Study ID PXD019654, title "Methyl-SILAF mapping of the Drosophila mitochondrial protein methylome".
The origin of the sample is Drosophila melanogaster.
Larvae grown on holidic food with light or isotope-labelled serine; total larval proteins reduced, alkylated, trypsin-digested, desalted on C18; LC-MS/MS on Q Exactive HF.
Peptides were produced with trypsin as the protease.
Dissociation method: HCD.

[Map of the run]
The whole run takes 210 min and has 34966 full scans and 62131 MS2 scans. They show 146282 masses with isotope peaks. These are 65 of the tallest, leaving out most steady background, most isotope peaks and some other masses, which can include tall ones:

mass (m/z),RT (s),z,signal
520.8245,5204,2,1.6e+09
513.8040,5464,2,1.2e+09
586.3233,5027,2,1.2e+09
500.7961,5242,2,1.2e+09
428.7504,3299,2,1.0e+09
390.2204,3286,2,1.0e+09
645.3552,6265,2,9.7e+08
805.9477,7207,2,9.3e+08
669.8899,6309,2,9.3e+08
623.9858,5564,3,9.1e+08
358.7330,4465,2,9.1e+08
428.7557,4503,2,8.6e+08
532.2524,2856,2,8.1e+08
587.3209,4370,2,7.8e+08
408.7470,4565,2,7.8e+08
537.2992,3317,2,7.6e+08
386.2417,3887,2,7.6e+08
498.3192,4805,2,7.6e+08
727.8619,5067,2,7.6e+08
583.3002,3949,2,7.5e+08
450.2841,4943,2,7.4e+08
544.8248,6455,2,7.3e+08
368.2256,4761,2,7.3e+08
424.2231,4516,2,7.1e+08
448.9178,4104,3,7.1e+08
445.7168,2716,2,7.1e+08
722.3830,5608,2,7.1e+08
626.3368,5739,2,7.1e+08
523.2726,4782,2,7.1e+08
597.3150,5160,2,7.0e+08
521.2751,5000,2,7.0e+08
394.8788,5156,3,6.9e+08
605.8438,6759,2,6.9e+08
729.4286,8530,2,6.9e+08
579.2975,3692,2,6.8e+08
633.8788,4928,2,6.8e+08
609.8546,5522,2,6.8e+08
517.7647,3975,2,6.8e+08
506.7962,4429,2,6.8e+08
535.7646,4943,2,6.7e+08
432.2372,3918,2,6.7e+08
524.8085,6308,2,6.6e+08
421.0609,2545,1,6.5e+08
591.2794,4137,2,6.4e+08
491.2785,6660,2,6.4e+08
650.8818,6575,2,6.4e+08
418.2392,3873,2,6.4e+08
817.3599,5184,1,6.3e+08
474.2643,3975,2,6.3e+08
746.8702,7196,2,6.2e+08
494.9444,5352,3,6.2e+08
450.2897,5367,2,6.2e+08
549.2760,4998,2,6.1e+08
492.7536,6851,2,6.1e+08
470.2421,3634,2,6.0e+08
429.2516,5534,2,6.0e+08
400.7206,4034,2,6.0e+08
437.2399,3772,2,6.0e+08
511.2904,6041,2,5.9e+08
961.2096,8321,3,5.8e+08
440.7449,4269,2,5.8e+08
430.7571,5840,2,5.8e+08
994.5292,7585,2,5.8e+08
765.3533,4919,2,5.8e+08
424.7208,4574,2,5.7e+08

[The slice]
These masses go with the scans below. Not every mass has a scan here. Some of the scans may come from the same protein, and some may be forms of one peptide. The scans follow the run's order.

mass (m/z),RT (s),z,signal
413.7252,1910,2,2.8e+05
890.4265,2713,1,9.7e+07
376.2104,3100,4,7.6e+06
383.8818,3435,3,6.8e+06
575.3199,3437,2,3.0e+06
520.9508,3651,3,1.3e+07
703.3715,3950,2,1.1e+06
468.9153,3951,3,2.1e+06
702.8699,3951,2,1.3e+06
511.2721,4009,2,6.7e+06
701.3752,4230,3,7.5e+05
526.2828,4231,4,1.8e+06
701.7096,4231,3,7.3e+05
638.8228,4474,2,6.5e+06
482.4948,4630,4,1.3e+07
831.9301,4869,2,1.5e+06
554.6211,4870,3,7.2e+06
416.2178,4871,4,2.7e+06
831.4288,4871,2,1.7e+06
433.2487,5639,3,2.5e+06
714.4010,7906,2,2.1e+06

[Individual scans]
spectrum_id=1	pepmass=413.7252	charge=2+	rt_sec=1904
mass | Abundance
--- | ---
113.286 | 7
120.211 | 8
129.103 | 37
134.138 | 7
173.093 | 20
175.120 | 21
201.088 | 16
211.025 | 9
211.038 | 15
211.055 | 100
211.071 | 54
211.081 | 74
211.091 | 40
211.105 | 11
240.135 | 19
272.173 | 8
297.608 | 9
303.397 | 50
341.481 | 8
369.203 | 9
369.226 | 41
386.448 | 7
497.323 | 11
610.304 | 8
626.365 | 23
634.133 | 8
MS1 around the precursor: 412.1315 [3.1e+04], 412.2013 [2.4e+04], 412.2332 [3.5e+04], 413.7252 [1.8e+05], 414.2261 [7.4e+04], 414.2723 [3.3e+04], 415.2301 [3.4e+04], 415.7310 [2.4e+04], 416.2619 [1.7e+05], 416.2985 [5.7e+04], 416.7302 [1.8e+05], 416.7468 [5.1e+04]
Match: AEEKPPR [0.99]
Protein: Nitrilase and fragile histidine triad fusion protein NitFhit (NitFhit, O76464)
Annotated peaks:
| m/z | ion |
|---|---|
| 369.226 | y3 |
| 626.365 | y5 |
| 175.120 | y1 |
| 173.093 | a2 |
| 201.088 | b2 |
| 497.323 | y4 |
| 369.203 | y6-H2O++ |
| 272.173 | y2 |

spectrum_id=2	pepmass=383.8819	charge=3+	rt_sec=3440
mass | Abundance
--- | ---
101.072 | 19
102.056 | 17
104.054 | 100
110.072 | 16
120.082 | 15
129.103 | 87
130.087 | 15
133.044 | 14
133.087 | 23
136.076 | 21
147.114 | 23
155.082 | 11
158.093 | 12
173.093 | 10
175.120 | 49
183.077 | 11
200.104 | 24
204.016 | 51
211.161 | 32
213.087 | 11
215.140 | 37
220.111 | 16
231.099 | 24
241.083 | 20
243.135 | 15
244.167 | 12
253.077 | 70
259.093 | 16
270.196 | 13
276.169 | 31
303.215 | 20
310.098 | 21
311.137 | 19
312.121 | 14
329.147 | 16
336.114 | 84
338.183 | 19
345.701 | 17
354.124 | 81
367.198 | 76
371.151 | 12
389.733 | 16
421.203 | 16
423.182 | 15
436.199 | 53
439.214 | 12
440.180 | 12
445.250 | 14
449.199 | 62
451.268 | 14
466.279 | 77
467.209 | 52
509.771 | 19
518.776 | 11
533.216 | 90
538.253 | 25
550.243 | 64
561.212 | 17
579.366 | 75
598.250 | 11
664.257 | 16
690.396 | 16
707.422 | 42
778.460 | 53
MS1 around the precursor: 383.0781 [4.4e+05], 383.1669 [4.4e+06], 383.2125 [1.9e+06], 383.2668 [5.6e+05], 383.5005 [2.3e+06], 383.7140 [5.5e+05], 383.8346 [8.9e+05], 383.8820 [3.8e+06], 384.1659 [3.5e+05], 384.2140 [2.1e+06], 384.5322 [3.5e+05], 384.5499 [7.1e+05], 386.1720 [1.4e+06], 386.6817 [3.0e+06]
Match: IEEAQIYRK [0.99]
Protein: Nitrilase and fragile histidine triad fusion protein NitFhit (NitFhit, O76464)
Annotated peaks:
| m/z | ion |
|---|---|
| 129.103 | y1-H2O |
| 466.279 | y3 |
| 579.366 | y4 |
| 778.460 | y6 |
| 707.422 | y5 |
| 215.140 | a2 |
| 147.114 | y1 |
| 136.076 | imm Y |
| 303.215 | y2 |
| 101.072 | imm Q |
| 311.137 | EAQ-H2O internal |
| 509.771 | y8-H2O++ |
| 102.056 | imm E |
| 345.701 | y5-NH3++ |
| 389.733 | y6++ |
| 329.147 | EAQ internal |
| 690.396 | y5-NH3 |
| 130.087 | y1-NH3 |
| 243.135 | b2 |
| 445.250 | y7-H2O++ |
| 518.776 | y8++ |

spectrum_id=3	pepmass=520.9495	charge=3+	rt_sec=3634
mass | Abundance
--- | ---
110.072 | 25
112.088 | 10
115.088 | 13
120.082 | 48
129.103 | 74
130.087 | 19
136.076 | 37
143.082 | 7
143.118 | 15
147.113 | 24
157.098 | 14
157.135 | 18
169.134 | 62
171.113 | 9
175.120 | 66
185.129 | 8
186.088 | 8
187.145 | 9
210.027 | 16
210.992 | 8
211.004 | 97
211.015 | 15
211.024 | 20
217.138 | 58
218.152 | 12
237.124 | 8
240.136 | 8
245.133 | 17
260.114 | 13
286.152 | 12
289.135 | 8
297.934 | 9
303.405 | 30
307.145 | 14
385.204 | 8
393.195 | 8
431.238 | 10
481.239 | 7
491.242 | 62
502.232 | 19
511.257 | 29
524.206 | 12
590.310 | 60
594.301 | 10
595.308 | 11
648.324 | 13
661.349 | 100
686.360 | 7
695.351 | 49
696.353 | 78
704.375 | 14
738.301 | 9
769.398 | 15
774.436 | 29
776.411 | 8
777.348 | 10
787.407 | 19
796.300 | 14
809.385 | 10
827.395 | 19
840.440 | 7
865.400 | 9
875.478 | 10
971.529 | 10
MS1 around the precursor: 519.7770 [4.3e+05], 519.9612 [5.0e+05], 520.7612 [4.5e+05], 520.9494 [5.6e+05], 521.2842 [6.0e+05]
Match: RKDQSATIAVGQMR [0.90]
Protein: Nitrilase and fragile histidine triad fusion protein NitFhit (NitFhit, O76464)
Annotated peaks:
| m/z | ion |
|---|---|
| 661.349 | y6 |
| 175.120 | y1 |
| 491.242 | y4 |
| 590.310 | y5 |
| 774.436 | y7 |
| 787.407 | b7 |
| 769.398 | b7-H2O |
| 112.088 | imm R-NH3 |
| 875.478 | y8 |
| 971.529 | b9 |
| 385.204 | b7-H2O++ |
| 289.135 | y2-NH3 |
| 686.360 | b6 |

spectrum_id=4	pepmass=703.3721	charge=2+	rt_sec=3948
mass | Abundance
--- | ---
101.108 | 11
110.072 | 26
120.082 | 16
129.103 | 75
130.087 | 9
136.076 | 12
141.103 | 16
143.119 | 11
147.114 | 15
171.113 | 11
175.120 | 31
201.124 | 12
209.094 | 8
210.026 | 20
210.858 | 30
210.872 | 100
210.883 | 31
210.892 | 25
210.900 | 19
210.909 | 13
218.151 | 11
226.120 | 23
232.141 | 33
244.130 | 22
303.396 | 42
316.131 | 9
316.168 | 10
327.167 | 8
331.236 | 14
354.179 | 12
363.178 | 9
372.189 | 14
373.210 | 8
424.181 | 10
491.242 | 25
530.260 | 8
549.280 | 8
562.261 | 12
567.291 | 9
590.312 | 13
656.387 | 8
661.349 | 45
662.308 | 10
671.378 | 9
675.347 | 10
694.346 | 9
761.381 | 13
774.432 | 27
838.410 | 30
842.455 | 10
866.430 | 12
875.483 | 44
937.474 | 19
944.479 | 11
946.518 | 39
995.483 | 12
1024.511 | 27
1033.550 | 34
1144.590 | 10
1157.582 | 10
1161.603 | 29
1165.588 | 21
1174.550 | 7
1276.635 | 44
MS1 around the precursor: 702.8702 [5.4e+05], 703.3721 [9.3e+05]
Match: KDQSATIAVGQMR selected as M+1 [0.99]
Protein: Nitrilase and fragile histidine triad fusion protein NitFhit (NitFhit, O76464)
Annotated peaks:
| m/z | ion |
|---|---|
| 661.349 | y6 |
| 1276.635 | y12 |
| 875.483 | y8 |
| 946.518 | y9 |
| 1033.550 | y10 |
| 175.120 | y1 |
| 1161.603 | y11 |
| 774.432 | y7 |
| 491.242 | y4 |
| 226.120 | b2-H2O |
| 244.130 | b2 |
| 372.189 | b3 |
| 590.312 | y5 |
| 354.179 | b3-H2O |
| 101.108 | a1 |
| 1144.590 | y11-NH3 |
| 530.260 | b5 |
| 373.210 | SATI internal |

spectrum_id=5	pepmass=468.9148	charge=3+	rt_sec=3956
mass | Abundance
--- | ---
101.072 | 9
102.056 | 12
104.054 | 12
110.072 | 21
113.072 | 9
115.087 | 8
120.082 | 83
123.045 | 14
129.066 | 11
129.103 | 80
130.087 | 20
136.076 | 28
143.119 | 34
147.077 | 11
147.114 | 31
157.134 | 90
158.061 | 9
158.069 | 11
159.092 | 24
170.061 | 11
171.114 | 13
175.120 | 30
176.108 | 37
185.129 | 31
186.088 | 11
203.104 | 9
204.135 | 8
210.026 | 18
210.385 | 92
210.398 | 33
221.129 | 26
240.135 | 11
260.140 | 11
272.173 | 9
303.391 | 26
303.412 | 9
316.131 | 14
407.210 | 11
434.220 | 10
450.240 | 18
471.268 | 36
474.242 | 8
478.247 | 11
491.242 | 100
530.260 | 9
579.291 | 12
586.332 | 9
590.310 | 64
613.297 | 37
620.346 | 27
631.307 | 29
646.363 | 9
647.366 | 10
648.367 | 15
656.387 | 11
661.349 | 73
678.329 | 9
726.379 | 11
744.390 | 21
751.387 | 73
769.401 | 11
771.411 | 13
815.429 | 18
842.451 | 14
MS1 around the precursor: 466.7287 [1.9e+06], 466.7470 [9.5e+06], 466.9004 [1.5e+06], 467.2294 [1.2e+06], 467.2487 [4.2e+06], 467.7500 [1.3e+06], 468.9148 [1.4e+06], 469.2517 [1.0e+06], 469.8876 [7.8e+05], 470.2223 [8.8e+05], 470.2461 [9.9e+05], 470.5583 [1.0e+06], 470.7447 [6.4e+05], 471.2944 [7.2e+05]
Relative to scan 3, the neutral mass is about 156.10 Da lighter. Shared peaks include scan 3's y1, y4, y5 and y6. Shifted by that mass: scan 3's b6 to 530.260 (b5 here), b7 to 631.307 (b6 here), b9 to 815.429 (b8 here).
Match: KDQSATIAVGQMR [0.99]
Protein: Nitrilase and fragile histidine triad fusion protein NitFhit (NitFhit, O76464)
Annotated peaks:
| m/z | ion |
|---|---|
| 491.242 | y4 |
| 661.349 | y6 |
| 590.310 | y5 |
| 613.297 | b6-H2O |
| 175.120 | y1 |
| 631.307 | b6 |
| 744.390 | b7 |
| 815.429 | b8 |
| 104.054 | imm M |
| 726.379 | b7-H2O |
| 434.220 | y3 |
| 530.260 | b5 |
| 101.072 | imm Q |

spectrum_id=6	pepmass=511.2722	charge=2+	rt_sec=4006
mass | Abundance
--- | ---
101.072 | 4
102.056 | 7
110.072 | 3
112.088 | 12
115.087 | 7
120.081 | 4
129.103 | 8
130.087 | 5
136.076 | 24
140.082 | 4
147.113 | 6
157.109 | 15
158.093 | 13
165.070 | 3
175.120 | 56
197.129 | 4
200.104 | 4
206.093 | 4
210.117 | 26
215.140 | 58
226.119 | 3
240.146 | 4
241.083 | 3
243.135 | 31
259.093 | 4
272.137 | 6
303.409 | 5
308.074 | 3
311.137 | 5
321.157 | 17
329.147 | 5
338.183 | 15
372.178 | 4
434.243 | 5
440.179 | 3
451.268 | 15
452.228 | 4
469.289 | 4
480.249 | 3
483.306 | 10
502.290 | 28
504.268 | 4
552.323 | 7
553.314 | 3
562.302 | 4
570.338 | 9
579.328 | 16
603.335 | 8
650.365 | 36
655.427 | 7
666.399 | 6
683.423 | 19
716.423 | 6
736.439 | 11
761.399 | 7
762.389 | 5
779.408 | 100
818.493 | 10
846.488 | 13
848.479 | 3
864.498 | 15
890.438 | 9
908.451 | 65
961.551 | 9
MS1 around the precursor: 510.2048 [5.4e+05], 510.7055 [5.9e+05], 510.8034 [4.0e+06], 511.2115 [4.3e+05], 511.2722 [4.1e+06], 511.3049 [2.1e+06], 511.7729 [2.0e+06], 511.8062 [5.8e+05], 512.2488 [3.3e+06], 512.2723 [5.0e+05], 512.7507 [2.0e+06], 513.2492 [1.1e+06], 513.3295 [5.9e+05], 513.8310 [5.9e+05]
Compared with scan 2, this peptide measures about 128.09 Da lighter. Shared peaks include scan 2's b2. Moved by the same mass: scan 2's y2 to 175.120 (y1 here), y3 to 338.183 (y2 here), y4 to 451.268 (y3 here), y5 to 579.328 (y4 here), y6 to 650.365 (y5 here).
Match: IEEAQIYR [0.99]
Protein: Nitrilase and fragile histidine triad fusion protein NitFhit (NitFhit, O76464)
Annotated peaks:
| m/z | ion |
|---|---|
| 779.408 | y6 |
| 908.451 | y7 |
| 215.140 | a2 |
| 175.120 | y1 |
| 650.365 | y5 |
| 243.135 | b2 |
| 136.076 | imm Y |
| 321.157 | y2-NH3 |
| 579.328 | y4 |
| 338.183 | y2 |
| 157.109 | y1-H2O |
| 451.268 | y3 |
| 158.093 | y1-NH3 |
| 112.088 | imm R-NH3 |
| 890.438 | y7-H2O |
| 102.056 | imm E |
| 761.399 | y6-H2O |
| 329.147 | EAQ internal |
| 434.243 | y3-NH3 |
| 311.137 | EAQ-H2O internal |
| 101.072 | imm Q |
| 372.178 | b3 |
| 259.093 | EE internal |
| 200.104 | AQ internal |
| 562.302 | y4-NH3 |
| 241.083 | EE-H2O internal |
Probable second peptide in the scan: RQAITLYR/2 at m/z 510.80, with b4 469.289, b5 570.338, b6 683.423, y6 736.439, b7 846.488, y7 864.498

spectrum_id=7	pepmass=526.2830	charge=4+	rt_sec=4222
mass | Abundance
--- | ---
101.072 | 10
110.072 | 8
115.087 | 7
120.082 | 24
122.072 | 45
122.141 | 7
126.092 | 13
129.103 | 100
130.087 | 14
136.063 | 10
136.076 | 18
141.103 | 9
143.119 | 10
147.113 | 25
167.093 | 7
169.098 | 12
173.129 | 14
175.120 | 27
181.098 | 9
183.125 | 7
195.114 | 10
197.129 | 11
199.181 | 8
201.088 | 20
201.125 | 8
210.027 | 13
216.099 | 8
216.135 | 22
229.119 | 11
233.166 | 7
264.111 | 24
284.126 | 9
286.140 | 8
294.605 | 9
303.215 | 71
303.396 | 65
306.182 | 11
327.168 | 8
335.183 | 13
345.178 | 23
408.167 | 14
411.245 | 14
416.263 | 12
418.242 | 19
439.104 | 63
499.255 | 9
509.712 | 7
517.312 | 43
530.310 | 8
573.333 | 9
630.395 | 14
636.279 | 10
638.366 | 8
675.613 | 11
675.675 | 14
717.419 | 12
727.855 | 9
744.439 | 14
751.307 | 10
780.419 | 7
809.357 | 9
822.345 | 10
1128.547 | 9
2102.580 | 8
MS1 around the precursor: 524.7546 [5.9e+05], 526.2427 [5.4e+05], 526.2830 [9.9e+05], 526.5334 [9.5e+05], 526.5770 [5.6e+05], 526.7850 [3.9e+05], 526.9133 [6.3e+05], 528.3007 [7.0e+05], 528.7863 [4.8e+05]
Match: SKEPTQDRPFATNIVDKR [0.99]
Protein: Nitrilase and fragile histidine triad fusion protein NitFhit (NitFhit, O76464)
Annotated peaks:
| m/z | ion |
|---|---|
| 303.215 | y2 |
| 517.312 | y4 |
| 175.120 | y1 |
| 120.082 | imm F |
| 345.178 | b3 |
| 216.135 | b2 |
| 418.242 | y3 |
| 744.439 | y6 |
| 630.395 | y5 |
| 306.182 | y8+++ |
| 101.072 | imm Q |
| 727.855 | b13-H2O++ |
| 327.168 | b3-H2O |
| 780.419 | y13++ |

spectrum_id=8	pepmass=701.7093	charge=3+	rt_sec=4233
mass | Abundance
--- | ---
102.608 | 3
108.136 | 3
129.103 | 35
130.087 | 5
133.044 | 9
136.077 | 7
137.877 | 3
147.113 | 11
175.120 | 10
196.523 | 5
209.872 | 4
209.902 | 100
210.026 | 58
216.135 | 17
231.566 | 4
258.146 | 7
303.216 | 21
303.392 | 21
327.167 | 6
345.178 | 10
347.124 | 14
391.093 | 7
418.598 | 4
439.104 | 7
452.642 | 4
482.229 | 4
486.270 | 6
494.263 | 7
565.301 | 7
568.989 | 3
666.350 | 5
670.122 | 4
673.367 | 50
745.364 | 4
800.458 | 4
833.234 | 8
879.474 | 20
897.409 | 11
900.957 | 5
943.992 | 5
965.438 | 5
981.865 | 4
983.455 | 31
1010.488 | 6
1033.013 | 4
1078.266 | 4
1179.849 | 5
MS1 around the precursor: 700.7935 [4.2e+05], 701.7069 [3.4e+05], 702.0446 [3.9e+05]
Match: SKEPTQDRPFATNIVDKR selected as M+1 [0.60]
Protein: Nitrilase and fragile histidine triad fusion protein NitFhit (NitFhit, O76464), if the peptide is right
Annotated peaks:
| m/z | ion |
|---|---|
| 303.216 | y2 |
| 879.474 | y15++ |
| 216.135 | b2 |
| 175.120 | y1 |
| 345.178 | b3 |
| 327.167 | b3-H2O |
| 943.992 | y16++ |

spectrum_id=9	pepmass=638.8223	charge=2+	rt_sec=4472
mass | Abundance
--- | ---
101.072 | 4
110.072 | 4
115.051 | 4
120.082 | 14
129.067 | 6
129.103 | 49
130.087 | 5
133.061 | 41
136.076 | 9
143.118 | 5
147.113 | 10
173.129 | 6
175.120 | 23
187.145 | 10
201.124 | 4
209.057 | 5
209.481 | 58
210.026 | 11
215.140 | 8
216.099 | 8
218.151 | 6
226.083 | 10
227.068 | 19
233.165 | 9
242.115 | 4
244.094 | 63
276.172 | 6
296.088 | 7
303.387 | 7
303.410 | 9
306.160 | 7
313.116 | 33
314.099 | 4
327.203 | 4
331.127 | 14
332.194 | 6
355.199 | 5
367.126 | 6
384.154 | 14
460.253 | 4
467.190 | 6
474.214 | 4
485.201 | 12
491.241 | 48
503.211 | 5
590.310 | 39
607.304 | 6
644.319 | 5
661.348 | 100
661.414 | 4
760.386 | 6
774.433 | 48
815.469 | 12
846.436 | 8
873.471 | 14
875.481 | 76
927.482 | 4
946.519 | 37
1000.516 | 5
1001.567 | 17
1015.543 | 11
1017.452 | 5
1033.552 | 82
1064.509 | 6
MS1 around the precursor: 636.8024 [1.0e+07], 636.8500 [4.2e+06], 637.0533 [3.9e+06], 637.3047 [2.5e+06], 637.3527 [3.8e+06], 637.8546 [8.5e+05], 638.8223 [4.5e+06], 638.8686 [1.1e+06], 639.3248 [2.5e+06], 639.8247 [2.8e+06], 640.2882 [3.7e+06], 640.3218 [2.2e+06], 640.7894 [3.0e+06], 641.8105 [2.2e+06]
Compared with scan 5, this peptide measures about 128.09 Da lighter. Recurring here: scan 5's y1, y4, y5 and y6. Moved by the same mass: that scan's b6 to 503.211 (b5 here).
Match: DQSATIAVGQMR [0.99]
Protein: Nitrilase and fragile histidine triad fusion protein NitFhit (NitFhit, O76464)
Annotated peaks:
| m/z | ion |
|---|---|
| 661.348 | y6 |
| 1033.552 | y10 |
| 875.481 | y8 |
| 244.094 | b2 |
| 491.241 | y4 |
| 774.433 | y7 |
| 590.310 | y5 |
| 946.519 | y9 |
| 313.116 | b3-H2O |
| 175.120 | y1 |
| 227.068 | b2-NH3 |
| 384.154 | b4-H2O |
| 331.127 | b3 |
| 485.201 | b5-H2O |
| 1015.543 | y10-H2O |
| 187.145 | TI-CO internal |
| 226.083 | b2-H2O |
| 216.099 | a2 |
| 215.140 | TI internal |
| 306.160 | y2 |
| 503.211 | b5 |
| 644.319 | y6-NH3 |
| 314.099 | b3-NH3 |
| 474.214 | y4-NH3 |
| 101.072 | imm Q |

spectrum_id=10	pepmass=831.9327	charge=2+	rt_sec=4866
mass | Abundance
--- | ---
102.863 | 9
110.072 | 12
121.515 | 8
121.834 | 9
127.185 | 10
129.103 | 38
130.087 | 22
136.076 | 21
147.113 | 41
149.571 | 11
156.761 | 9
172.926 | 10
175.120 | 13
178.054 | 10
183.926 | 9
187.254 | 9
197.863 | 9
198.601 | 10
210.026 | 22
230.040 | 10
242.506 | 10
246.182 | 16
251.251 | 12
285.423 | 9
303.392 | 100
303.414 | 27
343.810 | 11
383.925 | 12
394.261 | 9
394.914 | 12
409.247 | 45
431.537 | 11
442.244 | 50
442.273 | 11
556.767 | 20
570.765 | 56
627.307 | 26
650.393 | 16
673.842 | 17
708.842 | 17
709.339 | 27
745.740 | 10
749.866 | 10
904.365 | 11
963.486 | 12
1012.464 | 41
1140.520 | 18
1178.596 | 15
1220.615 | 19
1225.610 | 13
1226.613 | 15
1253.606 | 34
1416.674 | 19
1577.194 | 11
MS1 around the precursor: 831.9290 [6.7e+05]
Match: RLGDFGHNDQIYVK selected as M+1 [0.90]
Protein: Nitrilase and fragile histidine triad fusion protein NitFhit (NitFhit, O76464)
Annotated peaks:
| m/z | ion |
|---|---|
| 570.765 | b10++ |
| 442.244 | b4 |
| 409.247 | y3 |
| 1012.464 | b9 |
| 147.113 | y1 |
| 129.103 | y1-H2O |
| 1253.606 | b11 |
| 709.339 | b12++ isotope |
| 627.307 | b11++ |
| 130.087 | y1-NH3 |
| 136.076 | imm Y |
| 1220.615 | y10 |
| 1416.674 | b12 |
| 1140.520 | b10 |
| 708.842 | b12++ |
| 650.393 | y5 |
| 246.182 | y2 |
| 1226.613 | a11 isotope |
| 1225.610 | a11 |
| 110.072 | imm H |
| 749.866 | b13-NH3++ |

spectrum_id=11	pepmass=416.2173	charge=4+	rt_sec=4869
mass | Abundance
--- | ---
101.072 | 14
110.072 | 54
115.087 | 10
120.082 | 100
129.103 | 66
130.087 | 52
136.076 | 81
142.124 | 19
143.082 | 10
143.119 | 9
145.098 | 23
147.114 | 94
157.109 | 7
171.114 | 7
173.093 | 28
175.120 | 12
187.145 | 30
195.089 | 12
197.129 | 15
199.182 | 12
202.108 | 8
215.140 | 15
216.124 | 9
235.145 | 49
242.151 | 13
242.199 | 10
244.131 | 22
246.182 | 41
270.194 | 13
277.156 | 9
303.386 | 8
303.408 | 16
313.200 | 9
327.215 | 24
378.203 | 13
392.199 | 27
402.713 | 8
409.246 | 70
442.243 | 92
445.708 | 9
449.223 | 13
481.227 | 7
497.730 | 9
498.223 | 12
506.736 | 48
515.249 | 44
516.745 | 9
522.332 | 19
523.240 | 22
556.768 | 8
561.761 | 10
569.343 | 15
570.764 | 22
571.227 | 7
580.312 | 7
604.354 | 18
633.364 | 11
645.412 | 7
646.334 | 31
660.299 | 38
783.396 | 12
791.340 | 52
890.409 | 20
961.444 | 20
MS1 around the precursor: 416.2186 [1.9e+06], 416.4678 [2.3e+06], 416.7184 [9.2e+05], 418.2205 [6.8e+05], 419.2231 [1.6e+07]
Match: RLGDFGHNDQIYVK [0.99]
Protein: Nitrilase and fragile histidine triad fusion protein NitFhit (NitFhit, O76464)
Annotated peaks:
| m/z | ion |
|---|---|
| 120.082 | imm F |
| 147.114 | y1 |
| 442.243 | b4 |
| 136.076 | imm Y |
| 409.246 | y3 |
| 129.103 | y1-H2O |
| 110.072 | imm H |
| 130.087 | y1-NH3 |
| 506.736 | b9++ |
| 246.182 | y2 |
| 646.334 | b6 |
| 392.199 | b7++ |
| 327.215 | b3 |
| 570.764 | b10++ |
| 522.332 | y4 |
| 101.072 | imm Q |
| 449.223 | b8++ |
| 270.194 | b2 |
| 242.151 | QI internal |
| 195.089 | GH internal |
| 783.396 | b7 |
| 498.223 | b9-NH3++ |
| 633.364 | y5-NH3 |
| 561.761 | b10-H2O++ |
| 242.199 | a2 |
| 497.730 | b9-H2O++ |
| 277.156 | IY internal |
| 143.119 | LG-CO internal |
| 171.114 | LG internal |
Probable second peptide in the scan: ITAAVMHMGGMK/3 at m/z 416.21, with b2 215.140, y5 523.240, y6 660.299, y7 791.340, y8 890.409, y9 961.444

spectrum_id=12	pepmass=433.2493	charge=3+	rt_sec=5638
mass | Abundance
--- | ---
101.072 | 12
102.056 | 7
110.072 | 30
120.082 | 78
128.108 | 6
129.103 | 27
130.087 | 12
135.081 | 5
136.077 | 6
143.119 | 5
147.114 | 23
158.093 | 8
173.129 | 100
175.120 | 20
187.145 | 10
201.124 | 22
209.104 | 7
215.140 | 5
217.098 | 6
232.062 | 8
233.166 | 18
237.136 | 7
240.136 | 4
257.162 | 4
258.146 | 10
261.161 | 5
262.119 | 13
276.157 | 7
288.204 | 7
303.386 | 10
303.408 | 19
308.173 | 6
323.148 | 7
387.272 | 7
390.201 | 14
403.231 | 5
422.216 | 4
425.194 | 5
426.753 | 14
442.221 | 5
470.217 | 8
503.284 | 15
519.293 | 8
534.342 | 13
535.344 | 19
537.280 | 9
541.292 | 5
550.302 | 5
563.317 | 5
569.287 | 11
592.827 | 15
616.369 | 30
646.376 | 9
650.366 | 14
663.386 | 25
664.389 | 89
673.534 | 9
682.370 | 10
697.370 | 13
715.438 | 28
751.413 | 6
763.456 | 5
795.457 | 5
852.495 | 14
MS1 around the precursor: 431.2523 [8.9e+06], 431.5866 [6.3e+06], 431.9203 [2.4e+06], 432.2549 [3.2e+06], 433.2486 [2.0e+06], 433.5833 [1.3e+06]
Match: IFNAHVLLNEK [0.99]
Protein: Nitrilase and fragile histidine triad fusion protein NitFhit (NitFhit, O76464)
Annotated peaks:
| m/z | ion |
|---|---|
| 120.082 | imm F |
| 110.072 | imm H |
| 616.369 | y5 |
| 715.438 | y6 |
| 129.103 | y1-H2O |
| 147.114 | y1 |
| 233.166 | a2 |
| 592.827 | y10++ |
| 503.284 | y4 |
| 426.753 | y7++ |
| 390.201 | y3 |
| 852.495 | y7 |
| 130.087 | y1-NH3 |
| 682.370 | b6 |
| 258.146 | y2-H2O |
| 519.293 | y9++ |
| 470.217 | FNAH internal |
| 323.148 | NAH internal |
| 276.157 | y2 |
| 102.056 | imm E |
| 308.173 | AHV internal |
| 261.161 | b2 |
| 795.457 | b7 |
| 422.216 | NAHV internal |

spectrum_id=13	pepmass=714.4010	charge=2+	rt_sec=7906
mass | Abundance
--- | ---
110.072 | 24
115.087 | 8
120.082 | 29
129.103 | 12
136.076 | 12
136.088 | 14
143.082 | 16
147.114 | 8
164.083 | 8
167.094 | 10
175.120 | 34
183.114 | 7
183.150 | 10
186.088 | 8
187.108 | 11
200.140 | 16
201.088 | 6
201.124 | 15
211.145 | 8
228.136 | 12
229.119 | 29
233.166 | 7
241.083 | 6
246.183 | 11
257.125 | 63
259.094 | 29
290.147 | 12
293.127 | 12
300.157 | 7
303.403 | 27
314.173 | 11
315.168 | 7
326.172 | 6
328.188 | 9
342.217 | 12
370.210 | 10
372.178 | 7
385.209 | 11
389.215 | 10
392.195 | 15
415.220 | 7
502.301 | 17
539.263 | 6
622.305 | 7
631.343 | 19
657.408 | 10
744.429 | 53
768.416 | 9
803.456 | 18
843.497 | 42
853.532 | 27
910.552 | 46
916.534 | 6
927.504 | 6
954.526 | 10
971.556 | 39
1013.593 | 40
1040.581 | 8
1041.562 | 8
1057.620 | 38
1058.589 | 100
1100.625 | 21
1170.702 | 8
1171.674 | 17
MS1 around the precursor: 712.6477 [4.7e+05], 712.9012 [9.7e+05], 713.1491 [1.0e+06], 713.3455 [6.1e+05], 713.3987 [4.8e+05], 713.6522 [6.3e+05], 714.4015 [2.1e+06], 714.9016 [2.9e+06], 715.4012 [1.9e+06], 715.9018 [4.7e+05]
Match: AANLSQVIELVDR [0.99]
Protein: Nitrilase and fragile histidine triad fusion protein NitFhit (NitFhit, O76464)
Annotated peaks:
| m/z | ion |
|---|---|
| 1058.589 | y9 |
| 257.125 | b3 |
| 744.429 | y6 |
| 843.497 | y7 |
| 971.556 | y8 |
| 175.120 | y1 |
| 631.343 | y5 |
| 1171.674 | y10 |
| 502.301 | y4 |
| 143.082 | b2 |
| 200.140 | NL-CO internal |
| 201.124 | LS internal |
| 228.136 | NL internal |
| 290.147 | y2 |
| 342.217 | a4 |
| 389.215 | y3 |
| 370.210 | b4 |
| 954.526 | y8-NH3 |
| 328.188 | LVD internal |
| 186.088 | AN internal |
| 1041.562 | y9-NH3 |
| 115.087 | a2 |
| 1040.581 | y9-H2O |
| 183.114 | LS-H2O internal |
| 315.168 | NLS internal |
Probable second peptide in the scan: EEIFGPVQQLIR/2 at m/z 714.90, with b2 259.094, b3 372.178, y5 657.408, y7 853.532, y8 910.552, y9 1057.620, y10 1170.702

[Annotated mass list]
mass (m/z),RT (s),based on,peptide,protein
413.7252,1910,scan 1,AEEKPPR,NitFhit
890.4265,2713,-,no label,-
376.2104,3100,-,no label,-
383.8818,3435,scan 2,IEEAQIYRK,NitFhit
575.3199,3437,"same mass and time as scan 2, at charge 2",IEEAQIYRK,NitFhit
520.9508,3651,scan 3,RKDQSATIAVGQMR,NitFhit
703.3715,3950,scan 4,KDQSATIAVGQMR selected as M+1,NitFhit
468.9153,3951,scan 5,KDQSATIAVGQMR,NitFhit
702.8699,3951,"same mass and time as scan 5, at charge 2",KDQSATIAVGQMR,NitFhit
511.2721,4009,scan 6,IEEAQIYR,NitFhit
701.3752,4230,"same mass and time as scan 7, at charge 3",SKEPTQDRPFATNIVDKR,NitFhit
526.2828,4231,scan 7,SKEPTQDRPFATNIVDKR,NitFhit
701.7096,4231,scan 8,SKEPTQDRPFATNIVDKR selected as M+1 (uncertain),"NitFhit, if the peptide is right"
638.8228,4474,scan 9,DQSATIAVGQMR,NitFhit
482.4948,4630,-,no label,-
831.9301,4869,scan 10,RLGDFGHNDQIYVK selected as M+1,NitFhit
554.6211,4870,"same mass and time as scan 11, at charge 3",RLGDFGHNDQIYVK,NitFhit
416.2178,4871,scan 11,RLGDFGHNDQIYVK,NitFhit
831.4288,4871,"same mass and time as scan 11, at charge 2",RLGDFGHNDQIYVK,NitFhit
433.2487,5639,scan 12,IFNAHVLLNEK,NitFhit
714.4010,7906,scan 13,AANLSQVIELVDR,NitFhit

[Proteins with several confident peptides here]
- Scans 1, 2, 3, 4, 5, 6, 7, 9, 10, 11, 12 and 13: 10 peptides of Nitrilase and fragile histidine triad fusion protein NitFhit (NitFhit, O76464). These scans cover residues 28-41, 47-59, 123-133, 309-326, 416-429, 434-440 and 446-454 of its 460 residues. Scan 8 may belong here too.